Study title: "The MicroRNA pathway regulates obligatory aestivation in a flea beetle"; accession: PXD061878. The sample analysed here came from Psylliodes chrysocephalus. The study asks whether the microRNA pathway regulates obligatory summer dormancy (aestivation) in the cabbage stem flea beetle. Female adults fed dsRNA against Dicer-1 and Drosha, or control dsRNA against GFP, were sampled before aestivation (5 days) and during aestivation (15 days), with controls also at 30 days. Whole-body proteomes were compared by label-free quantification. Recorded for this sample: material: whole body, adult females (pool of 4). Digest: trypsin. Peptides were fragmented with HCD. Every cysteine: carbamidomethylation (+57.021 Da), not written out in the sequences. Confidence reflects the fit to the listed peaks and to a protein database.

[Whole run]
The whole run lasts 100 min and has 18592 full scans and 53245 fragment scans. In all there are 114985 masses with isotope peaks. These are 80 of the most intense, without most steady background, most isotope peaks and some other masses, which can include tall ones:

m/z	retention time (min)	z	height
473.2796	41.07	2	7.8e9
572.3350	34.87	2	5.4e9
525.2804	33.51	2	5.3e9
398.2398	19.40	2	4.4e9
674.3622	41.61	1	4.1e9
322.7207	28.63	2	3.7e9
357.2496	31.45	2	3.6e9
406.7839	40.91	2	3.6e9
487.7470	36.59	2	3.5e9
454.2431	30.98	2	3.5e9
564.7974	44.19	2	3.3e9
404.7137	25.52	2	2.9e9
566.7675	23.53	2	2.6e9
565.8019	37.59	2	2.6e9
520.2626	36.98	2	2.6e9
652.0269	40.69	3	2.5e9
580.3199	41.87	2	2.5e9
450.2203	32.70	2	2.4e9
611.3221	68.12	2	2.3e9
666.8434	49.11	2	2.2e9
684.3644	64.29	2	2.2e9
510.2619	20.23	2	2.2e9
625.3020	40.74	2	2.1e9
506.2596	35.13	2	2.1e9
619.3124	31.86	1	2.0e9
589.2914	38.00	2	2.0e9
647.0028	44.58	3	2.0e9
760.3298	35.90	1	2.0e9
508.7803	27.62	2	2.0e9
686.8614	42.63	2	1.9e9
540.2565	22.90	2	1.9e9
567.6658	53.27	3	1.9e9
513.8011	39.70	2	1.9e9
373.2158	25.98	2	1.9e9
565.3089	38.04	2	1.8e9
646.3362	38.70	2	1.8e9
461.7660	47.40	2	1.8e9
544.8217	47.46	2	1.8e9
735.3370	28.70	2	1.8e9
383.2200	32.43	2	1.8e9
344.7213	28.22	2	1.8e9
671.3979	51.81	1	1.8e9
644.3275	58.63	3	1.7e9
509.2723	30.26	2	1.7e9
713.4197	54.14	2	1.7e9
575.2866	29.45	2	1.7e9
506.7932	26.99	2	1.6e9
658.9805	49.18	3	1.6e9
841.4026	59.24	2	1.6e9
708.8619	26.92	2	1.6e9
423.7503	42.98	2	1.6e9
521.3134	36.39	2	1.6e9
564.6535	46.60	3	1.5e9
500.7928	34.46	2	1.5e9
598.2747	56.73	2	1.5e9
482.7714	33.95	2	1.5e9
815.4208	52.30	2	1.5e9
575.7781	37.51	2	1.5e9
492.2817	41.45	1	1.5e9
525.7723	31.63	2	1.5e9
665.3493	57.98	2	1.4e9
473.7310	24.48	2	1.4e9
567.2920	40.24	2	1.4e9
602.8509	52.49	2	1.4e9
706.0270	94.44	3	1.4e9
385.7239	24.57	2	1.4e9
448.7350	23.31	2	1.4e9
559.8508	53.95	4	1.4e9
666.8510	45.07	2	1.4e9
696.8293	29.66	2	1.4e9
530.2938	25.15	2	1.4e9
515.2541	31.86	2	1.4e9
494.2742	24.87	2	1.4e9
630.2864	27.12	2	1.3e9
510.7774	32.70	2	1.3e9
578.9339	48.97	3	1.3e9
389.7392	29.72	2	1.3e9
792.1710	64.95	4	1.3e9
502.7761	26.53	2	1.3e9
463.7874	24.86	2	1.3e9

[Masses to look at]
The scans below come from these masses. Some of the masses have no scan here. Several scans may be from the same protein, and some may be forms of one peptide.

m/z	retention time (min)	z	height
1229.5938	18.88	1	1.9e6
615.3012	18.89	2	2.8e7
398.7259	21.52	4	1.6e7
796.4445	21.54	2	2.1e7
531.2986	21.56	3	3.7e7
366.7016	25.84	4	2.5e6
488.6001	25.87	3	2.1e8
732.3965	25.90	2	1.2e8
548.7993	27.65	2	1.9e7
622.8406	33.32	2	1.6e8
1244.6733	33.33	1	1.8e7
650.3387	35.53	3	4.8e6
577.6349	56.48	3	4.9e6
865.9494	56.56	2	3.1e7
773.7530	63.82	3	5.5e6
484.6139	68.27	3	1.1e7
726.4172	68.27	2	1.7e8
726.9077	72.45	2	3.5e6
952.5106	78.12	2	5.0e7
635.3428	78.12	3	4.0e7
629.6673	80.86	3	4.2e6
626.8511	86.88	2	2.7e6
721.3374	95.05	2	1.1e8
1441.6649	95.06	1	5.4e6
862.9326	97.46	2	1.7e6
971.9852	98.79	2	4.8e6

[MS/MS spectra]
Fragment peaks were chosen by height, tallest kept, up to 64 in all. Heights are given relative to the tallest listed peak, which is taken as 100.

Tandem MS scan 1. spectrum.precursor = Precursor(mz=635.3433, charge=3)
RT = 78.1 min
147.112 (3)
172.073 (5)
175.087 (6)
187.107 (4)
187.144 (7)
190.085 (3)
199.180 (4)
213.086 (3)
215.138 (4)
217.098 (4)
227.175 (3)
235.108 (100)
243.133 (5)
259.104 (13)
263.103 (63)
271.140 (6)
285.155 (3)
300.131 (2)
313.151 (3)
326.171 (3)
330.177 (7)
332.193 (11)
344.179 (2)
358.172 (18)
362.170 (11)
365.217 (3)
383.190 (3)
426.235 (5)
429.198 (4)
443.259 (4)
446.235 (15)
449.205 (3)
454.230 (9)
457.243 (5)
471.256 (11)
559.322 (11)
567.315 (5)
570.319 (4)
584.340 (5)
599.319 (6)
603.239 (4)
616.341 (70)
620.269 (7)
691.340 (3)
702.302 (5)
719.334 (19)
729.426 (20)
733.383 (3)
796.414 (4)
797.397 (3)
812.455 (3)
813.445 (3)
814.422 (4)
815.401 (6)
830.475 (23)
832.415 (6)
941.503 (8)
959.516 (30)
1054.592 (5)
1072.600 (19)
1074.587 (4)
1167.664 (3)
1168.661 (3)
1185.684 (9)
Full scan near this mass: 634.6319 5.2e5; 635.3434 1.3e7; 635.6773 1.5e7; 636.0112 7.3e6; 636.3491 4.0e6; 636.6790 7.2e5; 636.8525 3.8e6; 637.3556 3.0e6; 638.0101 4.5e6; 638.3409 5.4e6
Leading candidate: DFVSGNVLIETIGLNGQK [confident, 99%]
Protein: Apolipophorin (PSYICH_LOCUS3168, A0A9P0CET2)
Fragment matches: y1 at 147.112, y3 at 332.193, y4 at 446.235, y5 at 559.322, y6 at 616.341, y7 at 729.426, y7++ at 365.217, y8 at 830.475, y9 at 959.516, y10 at 1072.600, y11 at 1185.684, b2 at 263.103, b3 at 362.170, b4 at 449.205, b6 at 620.269, b7 at 719.334, b8 at 832.415, y6-NH3 at 599.319, y8-NH3 at 813.445, y9-H2O at 941.503, y9-H2O++ at 471.256, y10-H2O at 1054.592, y11-H2O at 1167.664, y11-NH3 at 1168.661, y11-H2O++ at 584.340, b6-NH3 at 603.239, b8-NH3 at 815.401, a2 at 235.108, a7 at 691.340, internal-GN at 172.073, internal-VS at 187.107, internal-TI-CO at 187.144, internal-LI-CO at 199.180, internal-TI at 215.138, internal-LI at 227.175, internal-IE at 243.133, internal-SGN at 259.104, internal-GNV at 271.140, internal-GLN at 285.155, internal-NGQ at 300.131, internal-IET-H2O at 326.171, internal-IET at 344.179, internal-VSGN at 358.172

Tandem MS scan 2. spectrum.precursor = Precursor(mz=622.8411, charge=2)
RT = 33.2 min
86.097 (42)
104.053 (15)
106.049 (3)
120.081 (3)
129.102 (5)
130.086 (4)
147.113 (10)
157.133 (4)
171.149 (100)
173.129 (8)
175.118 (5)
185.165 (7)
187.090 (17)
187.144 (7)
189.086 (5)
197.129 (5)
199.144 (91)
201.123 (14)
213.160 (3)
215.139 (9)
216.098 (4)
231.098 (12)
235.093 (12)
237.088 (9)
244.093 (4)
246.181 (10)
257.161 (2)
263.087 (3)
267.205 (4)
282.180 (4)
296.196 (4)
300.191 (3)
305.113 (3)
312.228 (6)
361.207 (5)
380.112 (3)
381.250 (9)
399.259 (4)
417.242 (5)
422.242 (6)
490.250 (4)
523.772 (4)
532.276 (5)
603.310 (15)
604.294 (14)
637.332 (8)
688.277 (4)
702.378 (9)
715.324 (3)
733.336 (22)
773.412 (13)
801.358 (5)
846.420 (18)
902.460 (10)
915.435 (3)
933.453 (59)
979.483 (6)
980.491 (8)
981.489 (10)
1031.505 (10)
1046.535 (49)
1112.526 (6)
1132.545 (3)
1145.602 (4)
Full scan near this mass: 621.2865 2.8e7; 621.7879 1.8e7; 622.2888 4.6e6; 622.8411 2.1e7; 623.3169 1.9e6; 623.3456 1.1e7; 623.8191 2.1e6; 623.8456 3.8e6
Leading candidate: VVISIENEDVK [confident, 99%]
Protein: Apolipophorin (PSYICH_LOCUS3168, A0A9P0CET2)
Fragment matches: y1 at 147.113, y2 at 246.181, y3 at 361.207, y4 at 490.250, y5 at 604.294, y6 at 733.336, y7 at 846.420, y8 at 933.453, y9 at 1046.535, y9++ at 523.772, y10 at 1145.602, b2 at 199.144, b3 at 312.228, b4 at 399.259, y1-H2O at 129.102, y1-NH3 at 130.086, y6-H2O at 715.324, y8-H2O at 915.435, b4-H2O at 381.250, b9-H2O at 981.489, a2 at 171.149, internal-IS-CO at 173.129, internal-VI-CO at 185.165, internal-IS at 201.123, internal-VI at 213.160, internal-EN-CO at 216.098, internal-EN at 244.093, internal-VIS-H2O at 282.180, internal-VIS at 300.191, Imm-L/I at 86.097

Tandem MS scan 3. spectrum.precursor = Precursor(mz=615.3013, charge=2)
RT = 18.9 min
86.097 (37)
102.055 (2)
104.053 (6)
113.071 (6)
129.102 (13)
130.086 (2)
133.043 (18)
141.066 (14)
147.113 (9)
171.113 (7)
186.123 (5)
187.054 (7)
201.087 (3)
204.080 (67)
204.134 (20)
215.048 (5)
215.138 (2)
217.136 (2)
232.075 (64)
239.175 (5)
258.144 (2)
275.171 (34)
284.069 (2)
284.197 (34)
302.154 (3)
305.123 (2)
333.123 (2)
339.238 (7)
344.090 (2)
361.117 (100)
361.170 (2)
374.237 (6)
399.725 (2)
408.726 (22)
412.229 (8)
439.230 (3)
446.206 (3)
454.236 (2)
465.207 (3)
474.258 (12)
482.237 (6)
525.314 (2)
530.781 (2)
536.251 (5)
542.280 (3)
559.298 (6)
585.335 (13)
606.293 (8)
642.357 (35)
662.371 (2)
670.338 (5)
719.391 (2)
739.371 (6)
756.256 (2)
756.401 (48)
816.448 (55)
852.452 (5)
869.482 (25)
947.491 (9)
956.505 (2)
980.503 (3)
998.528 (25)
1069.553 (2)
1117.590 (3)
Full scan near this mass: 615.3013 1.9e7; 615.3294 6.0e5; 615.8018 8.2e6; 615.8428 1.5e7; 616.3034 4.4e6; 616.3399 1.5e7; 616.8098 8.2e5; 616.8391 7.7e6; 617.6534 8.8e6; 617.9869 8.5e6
Leading candidate: CAEINGPNVAGK [confident, 99%]
Protein: Apolipophorin (PSYICH_LOCUS3168, A0A9P0CET2)
Fragment matches: y1 at 147.113, y2 at 204.134, y3 at 275.171, y4 at 374.237, y6 at 585.335, y7 at 642.357, y8 at 756.401, y9 at 869.482, y10 at 998.528, y11 at 1069.553, b2 at 232.075, b3 at 361.117, y1-H2O at 129.102, y1-NH3 at 130.086, y2-H2O at 186.123, y3-NH3 at 258.144, y8-NH3 at 739.371, y9-NH3 at 852.452, a1 at 133.043, a2 at 204.080, a3 at 333.123, prec-H2O++ at 606.293, internal-VA at 171.113, internal-AE at 201.087, internal-PNVAG at 439.230, Imm-L/I at 86.097, Imm-E at 102.055

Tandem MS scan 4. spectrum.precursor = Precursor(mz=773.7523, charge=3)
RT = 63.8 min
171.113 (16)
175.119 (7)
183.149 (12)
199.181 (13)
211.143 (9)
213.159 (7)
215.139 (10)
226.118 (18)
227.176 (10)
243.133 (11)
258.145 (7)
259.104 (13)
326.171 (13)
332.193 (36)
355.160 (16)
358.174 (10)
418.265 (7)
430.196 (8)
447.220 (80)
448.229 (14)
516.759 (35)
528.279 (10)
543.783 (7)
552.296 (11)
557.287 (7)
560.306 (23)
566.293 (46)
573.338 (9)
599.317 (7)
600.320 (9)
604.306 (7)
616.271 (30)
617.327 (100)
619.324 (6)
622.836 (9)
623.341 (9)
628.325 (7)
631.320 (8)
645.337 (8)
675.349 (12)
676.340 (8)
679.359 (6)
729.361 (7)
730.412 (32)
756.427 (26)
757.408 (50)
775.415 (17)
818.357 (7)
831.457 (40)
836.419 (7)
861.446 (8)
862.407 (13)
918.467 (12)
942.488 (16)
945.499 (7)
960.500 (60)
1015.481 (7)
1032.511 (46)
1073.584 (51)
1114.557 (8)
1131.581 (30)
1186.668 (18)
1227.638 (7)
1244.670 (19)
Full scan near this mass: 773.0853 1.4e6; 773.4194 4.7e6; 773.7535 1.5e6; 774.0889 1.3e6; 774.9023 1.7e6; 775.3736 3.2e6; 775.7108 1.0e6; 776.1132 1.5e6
Leading candidate: AVNKDFVSGNVLIETIGLN[+0.9840]GQK picked at isotope +2 [fairly confident, 90%]
Protein: Apolipophorin (PSYICH_LOCUS3168, A0A9P0CET2)
Fragment matches: y3 at 332.193, y4 at 447.220, y5 at 560.306, y6 at 617.327, y7 at 730.412, y8 at 831.457, y9 at 960.500, y10 at 1073.584, y11 at 1186.668, b2 at 171.113, b5 at 528.279, b6 at 675.349, b8 at 861.446, b9 at 918.467, b10 at 1032.511, b10++ at 516.759, b11 at 1131.581, b11++ at 566.293, b12 at 1244.670, b12++ at 622.836, y2-NH3 at 258.145, y4-NH3 at 430.196, y9-H2O at 942.488, b10-NH3 at 1015.481, b11-NH3 at 1114.557, b11-H2O++ at 557.287, b12-NH3 at 1227.638, internal-LI-CO at 199.181, internal-VL at 213.159, internal-TI at 215.139, internal-LI at 227.176, internal-IE at 243.133, internal-SGN at 259.104, internal-NKD at 358.174, b12++ iso1 at 623.341

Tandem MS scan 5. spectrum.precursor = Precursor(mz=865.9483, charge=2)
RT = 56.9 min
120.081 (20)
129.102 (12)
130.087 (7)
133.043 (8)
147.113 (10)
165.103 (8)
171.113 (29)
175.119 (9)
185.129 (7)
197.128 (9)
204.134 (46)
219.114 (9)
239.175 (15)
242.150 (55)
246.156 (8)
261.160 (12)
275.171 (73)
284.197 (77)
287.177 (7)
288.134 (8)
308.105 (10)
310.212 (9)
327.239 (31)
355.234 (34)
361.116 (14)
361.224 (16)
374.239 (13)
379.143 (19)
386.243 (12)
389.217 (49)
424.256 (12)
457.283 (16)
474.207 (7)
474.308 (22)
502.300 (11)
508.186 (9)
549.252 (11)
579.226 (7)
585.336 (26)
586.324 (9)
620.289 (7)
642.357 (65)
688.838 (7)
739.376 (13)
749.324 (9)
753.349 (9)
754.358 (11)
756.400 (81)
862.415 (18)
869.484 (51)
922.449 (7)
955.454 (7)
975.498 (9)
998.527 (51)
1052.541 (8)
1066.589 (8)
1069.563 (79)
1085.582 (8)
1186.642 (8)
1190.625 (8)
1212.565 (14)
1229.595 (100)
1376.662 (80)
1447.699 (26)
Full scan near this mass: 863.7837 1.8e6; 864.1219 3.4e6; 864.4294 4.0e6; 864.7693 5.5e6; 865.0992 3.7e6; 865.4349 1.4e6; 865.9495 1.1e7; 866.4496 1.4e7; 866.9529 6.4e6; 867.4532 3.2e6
Compared with scan 3, this peptide measures about 501.29 Da heavier. The peaks in common include that scan's y3, y4, y6, y7, y8, y9, y10 and y11. Shifted by that mass: scan 3's b3 to 862.415 (b8 here).
Leading candidate: IGLAFCAEINGPNVAGK [confident, 99%]
Protein: Apolipophorin (PSYICH_LOCUS3168, A0A9P0CET2)
Fragment matches: y1 at 147.113, y2 at 204.134, y3 at 275.171, y4 at 374.239, y6 at 585.336, y7 at 642.357, y8 at 756.400, y9 at 869.484, y10 at 998.527, y11 at 1069.563, y12 at 1229.595, y13 at 1376.662, y13++ at 688.838, y14 at 1447.699, b2 at 171.113, b3 at 284.197, b4 at 355.234, b5 at 502.300, b8 at 862.415, b9 at 975.498, y1-H2O at 129.102, y1-NH3 at 130.087, y8-NH3 at 739.376, y11-NH3 at 1052.541, y12-NH3 at 1212.565, a4 at 327.239, a5 at 474.308, internal-LA at 185.129, internal-AF at 219.114, internal-GLA at 242.150, internal-FC at 308.105, internal-CAE at 361.116, internal-AFC at 379.143, internal-GLAF at 389.217, internal-FCAE at 508.186, Imm-F at 120.081, Imm-C(cam) at 133.043

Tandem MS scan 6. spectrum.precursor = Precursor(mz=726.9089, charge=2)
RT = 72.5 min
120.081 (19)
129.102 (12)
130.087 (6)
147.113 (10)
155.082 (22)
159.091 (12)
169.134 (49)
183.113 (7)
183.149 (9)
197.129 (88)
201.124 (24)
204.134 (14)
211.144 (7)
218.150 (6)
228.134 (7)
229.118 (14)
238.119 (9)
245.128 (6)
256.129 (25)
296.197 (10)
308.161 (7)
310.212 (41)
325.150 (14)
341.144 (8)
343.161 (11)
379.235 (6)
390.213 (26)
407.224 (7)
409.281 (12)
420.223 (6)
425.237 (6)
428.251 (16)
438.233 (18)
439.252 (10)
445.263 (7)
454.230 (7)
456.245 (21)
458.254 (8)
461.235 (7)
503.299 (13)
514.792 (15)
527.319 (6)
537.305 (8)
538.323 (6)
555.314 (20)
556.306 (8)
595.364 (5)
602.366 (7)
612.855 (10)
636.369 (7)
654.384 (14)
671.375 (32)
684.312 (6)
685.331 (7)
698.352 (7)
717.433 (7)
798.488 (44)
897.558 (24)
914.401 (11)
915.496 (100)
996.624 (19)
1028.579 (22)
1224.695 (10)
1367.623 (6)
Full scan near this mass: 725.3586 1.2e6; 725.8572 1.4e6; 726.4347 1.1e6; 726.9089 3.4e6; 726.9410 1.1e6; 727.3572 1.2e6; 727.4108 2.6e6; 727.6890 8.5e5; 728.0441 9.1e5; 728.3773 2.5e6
Leading candidate: Q[+0.9840]VPVLPFPLAGDAK [confident, 99%]
Protein: Apolipophorin (PSYICH_LOCUS3168, A0A9P0CET2)
Fragment matches: y1 at 147.113, y2 at 218.150, y5 at 461.235, y7 at 671.375, y9 at 915.496, y9++ at 458.254, y10 at 1028.579, y10++ at 514.792, y12 at 1224.695, y12++ at 612.855, b2 at 229.118, b4 at 425.237, b5 at 538.323, y1-H2O at 129.102, y1-NH3 at 130.087, y6-H2O at 556.306, y11-H2O++ at 555.314, b3-H2O at 308.161, b4-H2O at 407.224, a2 at 201.124, internal-VPV at 296.197, internal-PVL at 310.212, internal-VPVL at 409.281, internal-PLAGD at 454.230, Imm-F at 120.081

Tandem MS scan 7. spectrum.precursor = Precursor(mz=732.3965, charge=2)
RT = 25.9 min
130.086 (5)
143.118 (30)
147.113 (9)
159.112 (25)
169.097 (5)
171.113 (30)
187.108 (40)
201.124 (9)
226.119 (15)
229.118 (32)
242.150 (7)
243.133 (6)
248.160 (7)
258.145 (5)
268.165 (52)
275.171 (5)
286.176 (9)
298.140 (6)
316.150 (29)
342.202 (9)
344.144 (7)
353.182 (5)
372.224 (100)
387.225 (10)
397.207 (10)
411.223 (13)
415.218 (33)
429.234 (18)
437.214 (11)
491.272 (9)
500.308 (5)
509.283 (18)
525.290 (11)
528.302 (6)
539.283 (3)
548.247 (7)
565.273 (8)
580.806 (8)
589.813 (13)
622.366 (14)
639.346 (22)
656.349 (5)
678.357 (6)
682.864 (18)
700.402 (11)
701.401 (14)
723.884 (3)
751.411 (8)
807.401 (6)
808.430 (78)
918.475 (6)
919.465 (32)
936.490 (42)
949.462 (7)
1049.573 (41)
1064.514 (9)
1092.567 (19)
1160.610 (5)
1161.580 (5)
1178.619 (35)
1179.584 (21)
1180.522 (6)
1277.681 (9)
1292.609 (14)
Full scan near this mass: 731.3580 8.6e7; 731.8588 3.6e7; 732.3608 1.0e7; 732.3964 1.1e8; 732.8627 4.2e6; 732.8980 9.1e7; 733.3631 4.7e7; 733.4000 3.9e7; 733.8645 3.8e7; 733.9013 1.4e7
Leading candidate: VSVELQGELHPQK [confident, 99%]
Protein: Apolipophorin (PSYICH_LOCUS3168, A0A9P0CET2)
Fragment matches: y1 at 147.113, y2 at 275.171, y3 at 372.224, y4 at 509.283, y5 at 622.366, y6 at 751.411, y7 at 808.430, y8 at 936.490, y9 at 1049.573, y9++ at 525.290, y10 at 1178.619, y10++ at 589.813, y11 at 1277.681, y11++ at 639.346, y12++ at 682.864, b2 at 187.108, b3 at 286.176, b4 at 415.218, b5 at 528.302, b10 at 1092.567, y1-NH3 at 130.086, y2-NH3 at 258.145, y4-H2O at 491.272, y8-H2O at 918.475, y8-NH3 at 919.465, y10-H2O at 1160.610, y10-NH3 at 1161.580, y10-H2O++ at 580.806, b2-H2O at 169.097, b3-H2O at 268.165, b4-H2O at 397.207, a2 at 159.112, a4 at 387.225, a5 at 500.308, prec-NH3++ at 723.884, internal-VE-CO at 201.124, internal-PQ at 226.119, internal-VE at 229.118, internal-LQ at 242.150, internal-EL at 243.133, internal-SVE-H2O at 298.140, internal-SVE at 316.150, internal-VEL at 342.202, internal-SVEL at 429.234, internal-GELH at 437.214

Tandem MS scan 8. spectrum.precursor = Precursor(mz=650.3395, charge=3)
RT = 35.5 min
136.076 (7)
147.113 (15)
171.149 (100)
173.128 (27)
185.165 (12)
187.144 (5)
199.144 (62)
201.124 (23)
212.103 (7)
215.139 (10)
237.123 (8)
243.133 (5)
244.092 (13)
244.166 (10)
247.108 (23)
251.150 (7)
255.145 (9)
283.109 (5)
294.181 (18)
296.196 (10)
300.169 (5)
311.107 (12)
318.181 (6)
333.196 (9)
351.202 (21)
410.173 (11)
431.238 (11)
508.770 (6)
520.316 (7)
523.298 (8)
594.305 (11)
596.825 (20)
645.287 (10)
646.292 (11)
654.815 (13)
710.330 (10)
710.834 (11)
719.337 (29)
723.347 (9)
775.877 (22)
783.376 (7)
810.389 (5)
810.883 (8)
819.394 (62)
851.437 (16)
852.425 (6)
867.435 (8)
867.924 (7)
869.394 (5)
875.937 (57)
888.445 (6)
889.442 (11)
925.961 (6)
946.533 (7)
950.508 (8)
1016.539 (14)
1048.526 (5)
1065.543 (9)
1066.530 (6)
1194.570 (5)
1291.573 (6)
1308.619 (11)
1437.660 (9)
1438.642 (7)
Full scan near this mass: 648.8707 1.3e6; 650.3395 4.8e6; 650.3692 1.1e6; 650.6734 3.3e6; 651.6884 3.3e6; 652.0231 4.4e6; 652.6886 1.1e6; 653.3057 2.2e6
Against scan 2, this peptide measures about 704.33 Da heavier. Shared peaks include scan 2's b2 and y1. Shifted by that mass: that scan's y2 to 950.508 (y7 here), y3 to 1065.543 (y8 here), y4 to 1194.570 (y9 here), y5 to 1308.619 (y10 here), y6 to 1437.660 (y11 here).
Leading candidate: VVISIENEDVKEYHFK [confident, 99%]
Protein: Apolipophorin (PSYICH_LOCUS3168, A0A9P0CET2)
Fragment matches: y1 at 147.113, y2 at 294.181, y3 at 431.238, y4 at 594.305, y5 at 723.347, y6 at 851.437, y7 at 950.508, y8 at 1065.543, y9 at 1194.570, y10 at 1308.619, y10++ at 654.815, y11 at 1437.660, y11++ at 719.337, y12++ at 775.877, y13++ at 819.394, y14++ at 875.937, b2 at 199.144, y11-H2O++ at 710.330, y13-H2O++ at 810.389, y13-NH3++ at 810.883, b8-NH3 at 867.435, a2 at 171.149, internal-IS-CO at 173.128, internal-IS at 201.124, internal-IE-CO at 215.139, internal-IE at 243.133, internal-EN at 244.092, Imm-Y at 136.076, y11-H2O++ iso1 at 710.834

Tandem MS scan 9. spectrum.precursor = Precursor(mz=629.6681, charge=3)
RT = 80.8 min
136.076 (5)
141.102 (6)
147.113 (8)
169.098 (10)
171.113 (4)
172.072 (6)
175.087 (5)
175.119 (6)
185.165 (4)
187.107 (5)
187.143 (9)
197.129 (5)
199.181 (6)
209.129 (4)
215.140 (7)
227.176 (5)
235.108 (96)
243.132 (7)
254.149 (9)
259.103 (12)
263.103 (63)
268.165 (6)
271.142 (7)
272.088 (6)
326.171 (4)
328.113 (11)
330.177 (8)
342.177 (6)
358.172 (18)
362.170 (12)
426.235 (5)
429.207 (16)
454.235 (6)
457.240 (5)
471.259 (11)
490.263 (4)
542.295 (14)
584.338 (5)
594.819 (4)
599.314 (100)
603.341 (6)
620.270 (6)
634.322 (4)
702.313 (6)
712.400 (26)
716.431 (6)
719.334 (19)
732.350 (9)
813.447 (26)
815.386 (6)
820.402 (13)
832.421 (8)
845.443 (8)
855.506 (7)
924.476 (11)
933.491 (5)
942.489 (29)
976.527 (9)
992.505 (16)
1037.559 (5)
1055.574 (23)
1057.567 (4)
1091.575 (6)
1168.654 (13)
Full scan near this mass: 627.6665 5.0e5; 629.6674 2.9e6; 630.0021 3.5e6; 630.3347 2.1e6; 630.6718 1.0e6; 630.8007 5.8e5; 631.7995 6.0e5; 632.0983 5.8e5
Leading candidate: DFVSGNVLIETIGLN[-17.0265]GQK [tentative, 50%] / DFVSGNVLIETIGLNGQ[-17.0265]K [doubtful, 25%] / other [doubtful, 25%]
Protein: Apolipophorin (PSYICH_LOCUS3168, A0A9P0CET2), if the peptide is right
Fragment matches under the best match: y1 at 147.113, y4 at 429.207, y5 at 542.295, y6 at 599.314, y7 at 712.400, y8 at 813.447, y9 at 942.489, y10 at 1055.574, y11 at 1168.654, b2 at 263.103, b3 at 362.170, b6 at 620.270, b7 at 719.334, b8 at 832.421, y9-H2O at 924.476, y10-H2O at 1037.559, b7-NH3 at 702.313, b8-NH3 at 815.386, a2 at 235.108, internal-VS-H2O at 169.098, internal-IG at 171.113, internal-GN at 172.072, internal-VS at 187.107, internal-TI-CO at 187.143, internal-TI-H2O at 197.129, internal-LI-CO at 199.181, internal-TI at 215.140, internal-LI at 227.176, internal-IE at 243.132, internal-SGN at 259.103, internal-GNV at 271.142, internal-VSGN at 358.172

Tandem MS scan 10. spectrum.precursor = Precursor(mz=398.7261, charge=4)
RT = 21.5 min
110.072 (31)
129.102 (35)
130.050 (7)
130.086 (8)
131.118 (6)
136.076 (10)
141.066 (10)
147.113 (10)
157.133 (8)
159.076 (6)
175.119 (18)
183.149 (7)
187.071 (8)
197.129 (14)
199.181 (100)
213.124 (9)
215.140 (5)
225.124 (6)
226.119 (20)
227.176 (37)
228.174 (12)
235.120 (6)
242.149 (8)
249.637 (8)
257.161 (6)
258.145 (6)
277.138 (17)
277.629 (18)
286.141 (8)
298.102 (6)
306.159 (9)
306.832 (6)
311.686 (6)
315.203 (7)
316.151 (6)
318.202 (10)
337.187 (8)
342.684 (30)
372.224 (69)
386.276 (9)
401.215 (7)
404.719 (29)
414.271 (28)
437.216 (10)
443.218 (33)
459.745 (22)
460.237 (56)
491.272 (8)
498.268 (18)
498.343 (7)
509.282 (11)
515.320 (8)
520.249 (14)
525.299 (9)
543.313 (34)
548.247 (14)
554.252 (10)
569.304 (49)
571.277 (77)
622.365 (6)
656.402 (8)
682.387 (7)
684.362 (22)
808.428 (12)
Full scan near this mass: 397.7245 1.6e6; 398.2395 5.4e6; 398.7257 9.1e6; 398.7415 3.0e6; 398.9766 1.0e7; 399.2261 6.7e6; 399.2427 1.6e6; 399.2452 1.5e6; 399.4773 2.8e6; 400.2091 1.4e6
Relative to scan 7, this peptide measures about 128.10 Da heavier. Recurring here: that scan's y1, y3, y4, y5, y7 and y9++. Moved by the same mass: scan 7's b2 to 315.203 (b3 here), b3 to 414.271 (b4 here), b4 to 543.313 (b5 here), b5 to 656.402 (b6 here).
Leading candidate: KVSVELQGELHPQK [confident, 99%]
Protein: Apolipophorin (PSYICH_LOCUS3168, A0A9P0CET2)
Fragment matches: y1 at 147.113, y3 at 372.224, y4 at 509.282, y5 at 622.365, y5++ at 311.686, y7 at 808.428, y7++ at 404.719, y9++ at 525.299, b2 at 228.174, b3 at 315.203, b4 at 414.271, b5 at 543.313, b6 at 656.402, y1-H2O at 129.102, y1-NH3 at 130.086, y2-H2O at 257.161, y2-NH3 at 258.145, y4-H2O at 491.272, y8-H2O++ at 459.745, y8-NH3++ at 460.237, a4 at 386.276, a5 at 515.320, internal-SVE at 316.151, internal-GELH at 437.216, Imm-H at 110.072

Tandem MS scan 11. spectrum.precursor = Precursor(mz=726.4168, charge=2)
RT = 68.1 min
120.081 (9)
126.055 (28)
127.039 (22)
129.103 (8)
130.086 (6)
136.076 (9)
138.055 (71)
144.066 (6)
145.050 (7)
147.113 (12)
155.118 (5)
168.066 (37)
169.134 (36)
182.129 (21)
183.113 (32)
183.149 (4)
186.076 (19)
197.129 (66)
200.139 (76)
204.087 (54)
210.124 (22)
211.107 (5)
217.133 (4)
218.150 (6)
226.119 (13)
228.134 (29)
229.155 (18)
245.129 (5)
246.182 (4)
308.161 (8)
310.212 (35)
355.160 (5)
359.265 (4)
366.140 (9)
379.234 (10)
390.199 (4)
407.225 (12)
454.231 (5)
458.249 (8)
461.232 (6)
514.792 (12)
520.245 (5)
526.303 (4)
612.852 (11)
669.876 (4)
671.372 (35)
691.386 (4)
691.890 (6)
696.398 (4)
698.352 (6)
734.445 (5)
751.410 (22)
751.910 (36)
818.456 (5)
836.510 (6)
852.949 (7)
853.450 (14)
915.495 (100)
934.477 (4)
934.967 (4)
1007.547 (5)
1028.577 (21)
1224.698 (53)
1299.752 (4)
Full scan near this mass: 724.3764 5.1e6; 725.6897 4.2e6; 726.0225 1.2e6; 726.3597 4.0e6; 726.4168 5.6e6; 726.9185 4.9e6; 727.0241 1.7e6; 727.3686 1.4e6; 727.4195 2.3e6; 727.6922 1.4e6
Compared with scan 6, the neutral mass is about 0.98 Da lighter. Recurring here: scan 6's y5, y7, y9, y9++, y10, y10++, y12 and y12++. Shifted by that mass: scan 6's b2 to 228.134.
Leading candidate: QVPVLPFPLAGDAK [confident, 99%]
Protein: Apolipophorin (PSYICH_LOCUS3168, A0A9P0CET2)
Fragment matches: y1 at 147.113, y2 at 218.150, y4 at 390.199, y5 at 461.232, y7 at 671.372, y9 at 915.495, y9++ at 458.249, y10 at 1028.577, y10++ at 514.792, y12 at 1224.698, y12++ at 612.852, b2 at 228.134, y1-H2O at 129.103, y1-NH3 at 130.086, b2-H2O at 210.124, b2-NH3 at 211.107, b3-NH3 at 308.161, b4-NH3 at 407.225, a2 at 200.139, internal-PVL at 310.212, internal-PLAGD at 454.231, internal-PFPLA at 526.303, Imm-F at 120.081

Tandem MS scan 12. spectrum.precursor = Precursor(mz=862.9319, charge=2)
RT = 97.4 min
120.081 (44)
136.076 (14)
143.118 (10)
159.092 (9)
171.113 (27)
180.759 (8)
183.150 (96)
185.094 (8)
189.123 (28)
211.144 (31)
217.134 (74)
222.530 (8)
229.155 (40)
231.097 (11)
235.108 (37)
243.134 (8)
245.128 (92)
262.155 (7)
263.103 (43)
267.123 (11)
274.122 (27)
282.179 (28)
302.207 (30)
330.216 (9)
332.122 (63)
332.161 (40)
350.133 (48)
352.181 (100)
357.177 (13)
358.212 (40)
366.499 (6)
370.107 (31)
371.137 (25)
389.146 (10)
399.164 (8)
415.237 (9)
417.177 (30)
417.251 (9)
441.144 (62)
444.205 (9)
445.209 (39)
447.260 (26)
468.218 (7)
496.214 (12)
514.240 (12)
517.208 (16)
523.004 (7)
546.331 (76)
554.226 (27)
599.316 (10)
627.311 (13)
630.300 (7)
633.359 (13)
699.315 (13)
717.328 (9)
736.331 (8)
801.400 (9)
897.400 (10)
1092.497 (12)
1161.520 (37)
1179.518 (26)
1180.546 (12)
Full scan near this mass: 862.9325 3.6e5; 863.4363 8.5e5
Leading candidate: DFSICLDQLSPFIGL [confident, 99%]
Protein: Apolipophorin (PSYICH_LOCUS3168, A0A9P0CET2)
Fragment matches: y2 at 189.123, y3 at 302.207, y5 at 546.331, y6 at 633.359, b2 at 263.103, b3 at 350.133, b6 at 736.331, b9 at 1092.497, y2-H2O at 171.113, b3-H2O at 332.122, b4-H2O at 445.209, b10-H2O at 1161.520, a2 at 235.108, internal-SPF at 332.161, internal-LDQ at 357.177, internal-PFI at 358.212, internal-CLD at 389.146, internal-DQLS at 444.205, internal-CLDQ at 517.208, Imm-F at 120.081

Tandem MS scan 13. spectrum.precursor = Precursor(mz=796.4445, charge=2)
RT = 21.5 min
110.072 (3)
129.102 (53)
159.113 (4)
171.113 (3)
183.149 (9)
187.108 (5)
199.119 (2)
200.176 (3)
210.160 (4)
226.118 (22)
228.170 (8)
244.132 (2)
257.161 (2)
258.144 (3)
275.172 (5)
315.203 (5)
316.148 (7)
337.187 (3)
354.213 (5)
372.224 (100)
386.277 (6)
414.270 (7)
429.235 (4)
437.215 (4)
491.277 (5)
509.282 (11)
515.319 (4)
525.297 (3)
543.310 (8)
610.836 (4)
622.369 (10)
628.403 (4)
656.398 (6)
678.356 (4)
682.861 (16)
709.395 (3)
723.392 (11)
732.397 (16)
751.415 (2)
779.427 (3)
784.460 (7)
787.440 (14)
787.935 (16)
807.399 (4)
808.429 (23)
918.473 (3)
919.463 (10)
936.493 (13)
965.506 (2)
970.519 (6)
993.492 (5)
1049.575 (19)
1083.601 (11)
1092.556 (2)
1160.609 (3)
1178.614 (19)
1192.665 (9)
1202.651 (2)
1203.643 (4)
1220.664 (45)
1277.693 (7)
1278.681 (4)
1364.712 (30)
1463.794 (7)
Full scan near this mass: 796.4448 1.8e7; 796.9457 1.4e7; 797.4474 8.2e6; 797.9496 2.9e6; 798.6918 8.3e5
The same neutral mass as scan 10, at another charge and at about the same time. Recurring here: scan 10's b4, b5, b6, y3, y4, y5, y7 and y9++.
Leading candidate: KVSVELQGELHPQK [confident, 99%]
Protein: Apolipophorin (PSYICH_LOCUS3168, A0A9P0CET2)
Fragment matches: y2 at 275.172, y3 at 372.224, y4 at 509.282, y5 at 622.369, y6 at 751.415, y7 at 808.429, y8 at 936.493, y9 at 1049.575, y9++ at 525.297, y10 at 1178.614, y11 at 1277.693, y12 at 1364.712, y12++ at 682.861, y13 at 1463.794, y13++ at 732.397, b2 at 228.170, b3 at 315.203, b4 at 414.270, b5 at 543.310, b6 at 656.398, b7 at 784.460, b9 at 970.519, b10 at 1083.601, b11 at 1220.664, b11++ at 610.836, b13++ at 723.392, y1-H2O at 129.102, y2-H2O at 257.161, y2-NH3 at 258.144, y3-H2O at 354.213, y4-H2O at 491.277, y8-H2O at 918.473, y8-NH3 at 919.463, y10-H2O at 1160.609, b2-H2O at 210.160, b11-H2O at 1202.651, b11-NH3 at 1203.643, a2 at 200.176, a4 at 386.277, a5 at 515.319, a6 at 628.403, a11 at 1192.665, prec-H2O++ at 787.440, prec-NH3++ at 787.935, internal-VS-CO at 159.113, internal-VS at 187.108, internal-PQ at 226.118, internal-SVE at 316.148, internal-SVEL at 429.235, internal-GELH at 437.215, Imm-H at 110.072

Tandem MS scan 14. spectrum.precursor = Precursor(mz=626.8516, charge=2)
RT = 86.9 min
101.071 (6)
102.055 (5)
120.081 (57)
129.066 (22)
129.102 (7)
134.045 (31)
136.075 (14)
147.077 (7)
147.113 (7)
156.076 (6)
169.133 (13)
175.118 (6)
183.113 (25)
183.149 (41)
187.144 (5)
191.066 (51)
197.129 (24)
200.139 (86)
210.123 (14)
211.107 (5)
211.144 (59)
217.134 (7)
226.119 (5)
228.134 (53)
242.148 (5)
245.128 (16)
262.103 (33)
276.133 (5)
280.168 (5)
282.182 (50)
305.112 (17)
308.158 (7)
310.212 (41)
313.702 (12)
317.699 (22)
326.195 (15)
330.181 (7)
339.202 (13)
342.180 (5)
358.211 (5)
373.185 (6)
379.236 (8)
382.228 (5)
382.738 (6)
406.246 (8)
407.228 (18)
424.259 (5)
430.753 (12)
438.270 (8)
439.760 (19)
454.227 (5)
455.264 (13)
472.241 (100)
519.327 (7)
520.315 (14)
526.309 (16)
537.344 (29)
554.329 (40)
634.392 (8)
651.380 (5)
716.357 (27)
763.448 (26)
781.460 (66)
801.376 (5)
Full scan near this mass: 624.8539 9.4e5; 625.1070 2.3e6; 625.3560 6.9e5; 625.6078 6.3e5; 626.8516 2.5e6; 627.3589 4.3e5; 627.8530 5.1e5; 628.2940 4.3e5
Relative to scan 11, the neutral mass is about 199.13 Da lighter. Recurring here: that scan's b2. Moved by the same mass: that scan's y4 to 191.066 (y2 here), y5 to 262.103 (y3 here), y7 to 472.241 (y5 here), y9 to 716.357 (y7 here).
Leading candidate: QVPVLPFPLAGD [confident, 99%]
Protein: Apolipophorin (PSYICH_LOCUS3168, A0A9P0CET2)
Fragment matches: y1 at 134.045, y2 at 191.066, y3 at 262.103, y5 at 472.241, y7 at 716.357, b2 at 228.134, b4 at 424.259, b5 at 537.344, b6 at 634.392, b7 at 781.460, y5-H2O at 454.227, b2-H2O at 210.123, b2-NH3 at 211.107, b3-NH3 at 308.158, b4-H2O at 406.246, b4-NH3 at 407.228, b5-H2O at 519.327, b5-NH3 at 520.315, b7-H2O at 763.448, a1 at 101.071, a2 at 200.139, internal-AG at 129.066, internal-VP-CO at 169.133, internal-LP-CO at 183.149, internal-VP at 197.129, internal-LP at 211.144, internal-PF-CO at 217.134, internal-LAG at 242.148, internal-PF at 245.128, internal-PLA at 282.182, internal-PVL at 310.212, internal-PLAG at 339.202, internal-PFP at 342.180, internal-LPF at 358.211, internal-LPFP at 455.264, Imm-F at 120.081

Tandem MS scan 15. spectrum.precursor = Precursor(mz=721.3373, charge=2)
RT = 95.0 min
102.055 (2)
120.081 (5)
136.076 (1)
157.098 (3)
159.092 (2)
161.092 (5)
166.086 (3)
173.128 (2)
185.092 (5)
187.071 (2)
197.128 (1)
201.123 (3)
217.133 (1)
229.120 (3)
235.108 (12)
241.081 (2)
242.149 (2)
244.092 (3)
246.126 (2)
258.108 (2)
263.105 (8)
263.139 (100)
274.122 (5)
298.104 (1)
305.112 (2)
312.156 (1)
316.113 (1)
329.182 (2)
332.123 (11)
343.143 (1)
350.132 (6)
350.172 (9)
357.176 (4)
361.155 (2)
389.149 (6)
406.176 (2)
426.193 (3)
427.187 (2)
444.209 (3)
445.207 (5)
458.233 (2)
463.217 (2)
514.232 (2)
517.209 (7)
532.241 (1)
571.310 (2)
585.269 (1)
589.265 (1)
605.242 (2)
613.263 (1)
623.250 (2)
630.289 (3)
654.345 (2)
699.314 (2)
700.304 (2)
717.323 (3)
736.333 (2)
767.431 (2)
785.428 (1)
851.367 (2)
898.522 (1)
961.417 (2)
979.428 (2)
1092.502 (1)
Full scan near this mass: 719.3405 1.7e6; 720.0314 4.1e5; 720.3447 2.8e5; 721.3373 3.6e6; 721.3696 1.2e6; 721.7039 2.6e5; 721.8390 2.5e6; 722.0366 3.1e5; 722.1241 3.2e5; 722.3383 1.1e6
Relative to scan 12, the neutral mass is about 283.19 Da lighter. The peaks in common include that scan's b2, b3, b6 and b9. Moved by the same mass: scan 12's y5 to 263.139 (y2 here), y6 to 350.172 (y3 here).
Leading candidate: DFSICLDQLSPF [confident, 99%]
Protein: Apolipophorin (PSYICH_LOCUS3168, A0A9P0CET2)
Fragment matches: y1 at 166.086, y2 at 263.139, y3 at 350.172, b2 at 263.105, b3 at 350.132, b4 at 463.217, b5 at 623.250, b6 at 736.333, b7 at 851.367, b8 at 979.428, b9 at 1092.502, b3-H2O at 332.123, b4-H2O at 445.207, b5-H2O at 605.242, b8-H2O at 961.417, a2 at 235.108, internal-SP-CO at 157.098, internal-SI-CO at 173.128, internal-SP at 185.092, internal-SI at 201.123, internal-LD at 229.120, internal-QL at 242.149, internal-DQ at 244.092, internal-IC-CO at 246.126, internal-IC at 274.122, internal-QLS at 329.182, internal-SIC-H2O at 343.143, internal-LDQ at 357.176, internal-SIC at 361.155, internal-CLD at 389.149, internal-DQLS at 444.209, internal-CLDQ at 517.209, Imm-F at 120.081

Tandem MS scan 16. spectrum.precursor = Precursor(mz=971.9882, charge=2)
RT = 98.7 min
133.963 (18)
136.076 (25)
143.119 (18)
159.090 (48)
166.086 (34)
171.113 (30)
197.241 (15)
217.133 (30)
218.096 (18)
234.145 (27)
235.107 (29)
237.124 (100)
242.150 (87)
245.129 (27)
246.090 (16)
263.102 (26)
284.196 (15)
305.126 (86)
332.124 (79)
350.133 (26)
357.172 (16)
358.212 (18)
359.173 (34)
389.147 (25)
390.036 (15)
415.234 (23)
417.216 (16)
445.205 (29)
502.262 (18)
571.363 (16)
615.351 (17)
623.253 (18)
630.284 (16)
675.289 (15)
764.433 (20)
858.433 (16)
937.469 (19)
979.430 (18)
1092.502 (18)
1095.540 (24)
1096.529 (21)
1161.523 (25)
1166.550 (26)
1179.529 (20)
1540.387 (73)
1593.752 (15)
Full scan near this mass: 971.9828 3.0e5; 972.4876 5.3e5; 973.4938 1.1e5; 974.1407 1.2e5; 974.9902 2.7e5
Compared with scan 12, the neutral mass is about 218.11 Da heavier. Recurring here: that scan's b2, b3 and b9. Moved by the same mass: scan 12's y5 to 764.433 (y7 here).
Leading candidate: DFSICLDQLSPFIGLAF [confident, 99%]
Protein: Apolipophorin (PSYICH_LOCUS3168, A0A9P0CET2)
Fragment matches: y1 at 166.086, y2 at 237.124, y7 at 764.433, b2 at 263.102, b3 at 350.133, b5 at 623.253, b8 at 979.430, b9 at 1092.502, b10 at 1179.529, b14 at 1593.752, b3-H2O at 332.124, b4-H2O at 445.205, b10-H2O at 1161.523, a2 at 235.107, internal-GLA at 242.150, internal-IGL at 284.196, internal-PFI at 358.212, internal-CLD at 389.147, internal-PFIG at 415.234

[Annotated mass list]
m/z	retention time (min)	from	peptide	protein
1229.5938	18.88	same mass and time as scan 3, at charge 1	CAEINGPNVAGK	Apolipophorin (A0A9P0CET2)
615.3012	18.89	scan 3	CAEINGPNVAGK	Apolipophorin (A0A9P0CET2)
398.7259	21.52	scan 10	KVSVELQGELHPQK	Apolipophorin (A0A9P0CET2)
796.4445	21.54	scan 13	KVSVELQGELHPQK	Apolipophorin (A0A9P0CET2)
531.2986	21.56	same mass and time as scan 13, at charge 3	KVSVELQGELHPQK	Apolipophorin (A0A9P0CET2)
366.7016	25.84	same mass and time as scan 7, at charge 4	VSVELQGELHPQK	Apolipophorin (A0A9P0CET2)
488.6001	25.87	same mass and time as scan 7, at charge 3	VSVELQGELHPQK	Apolipophorin (A0A9P0CET2)
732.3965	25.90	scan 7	VSVELQGELHPQK	Apolipophorin (A0A9P0CET2)
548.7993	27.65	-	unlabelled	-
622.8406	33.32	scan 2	VVISIENEDVK	Apolipophorin (A0A9P0CET2)
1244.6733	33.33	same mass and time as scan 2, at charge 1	VVISIENEDVK	Apolipophorin (A0A9P0CET2)
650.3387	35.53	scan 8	VVISIENEDVKEYHFK	Apolipophorin (A0A9P0CET2)
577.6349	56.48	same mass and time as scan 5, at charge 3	IGLAFCAEINGPNVAGK	Apolipophorin (A0A9P0CET2)
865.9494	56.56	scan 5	IGLAFCAEINGPNVAGK	Apolipophorin (A0A9P0CET2)
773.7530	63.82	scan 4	AVNKDFVSGNVLIETIGLN[+0.9840]GQK picked at isotope +2	Apolipophorin (A0A9P0CET2)
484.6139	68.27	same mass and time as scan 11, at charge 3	QVPVLPFPLAGDAK	Apolipophorin (A0A9P0CET2)
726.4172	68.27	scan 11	QVPVLPFPLAGDAK	Apolipophorin (A0A9P0CET2)
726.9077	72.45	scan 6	Q[+0.9840]VPVLPFPLAGDAK	Apolipophorin (A0A9P0CET2)
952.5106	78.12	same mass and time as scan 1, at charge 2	DFVSGNVLIETIGLNGQK	Apolipophorin (A0A9P0CET2)
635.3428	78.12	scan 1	DFVSGNVLIETIGLNGQK	Apolipophorin (A0A9P0CET2)
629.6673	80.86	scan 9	DFVSGNVLIETIGLN[-17.0265]GQK (only a guess)	Apolipophorin (A0A9P0CET2), if the peptide is right
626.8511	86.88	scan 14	QVPVLPFPLAGD	Apolipophorin (A0A9P0CET2)
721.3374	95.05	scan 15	DFSICLDQLSPF	Apolipophorin (A0A9P0CET2)
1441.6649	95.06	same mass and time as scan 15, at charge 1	DFSICLDQLSPF	Apolipophorin (A0A9P0CET2)
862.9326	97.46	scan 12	DFSICLDQLSPFIGL	Apolipophorin (A0A9P0CET2)
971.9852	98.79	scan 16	DFSICLDQLSPFIGLAF	Apolipophorin (A0A9P0CET2)

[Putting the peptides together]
- Scans 1, 2, 3, 4, 5, 6, 7, 8, 10, 11, 12, 13, 14, 15 and 16: 13 peptides of Apolipophorin (PSYICH_LOCUS3168, A0A9P0CET2). These scans cover residues 942-1036 of its 3356 residues. Scan 9 may belong here too.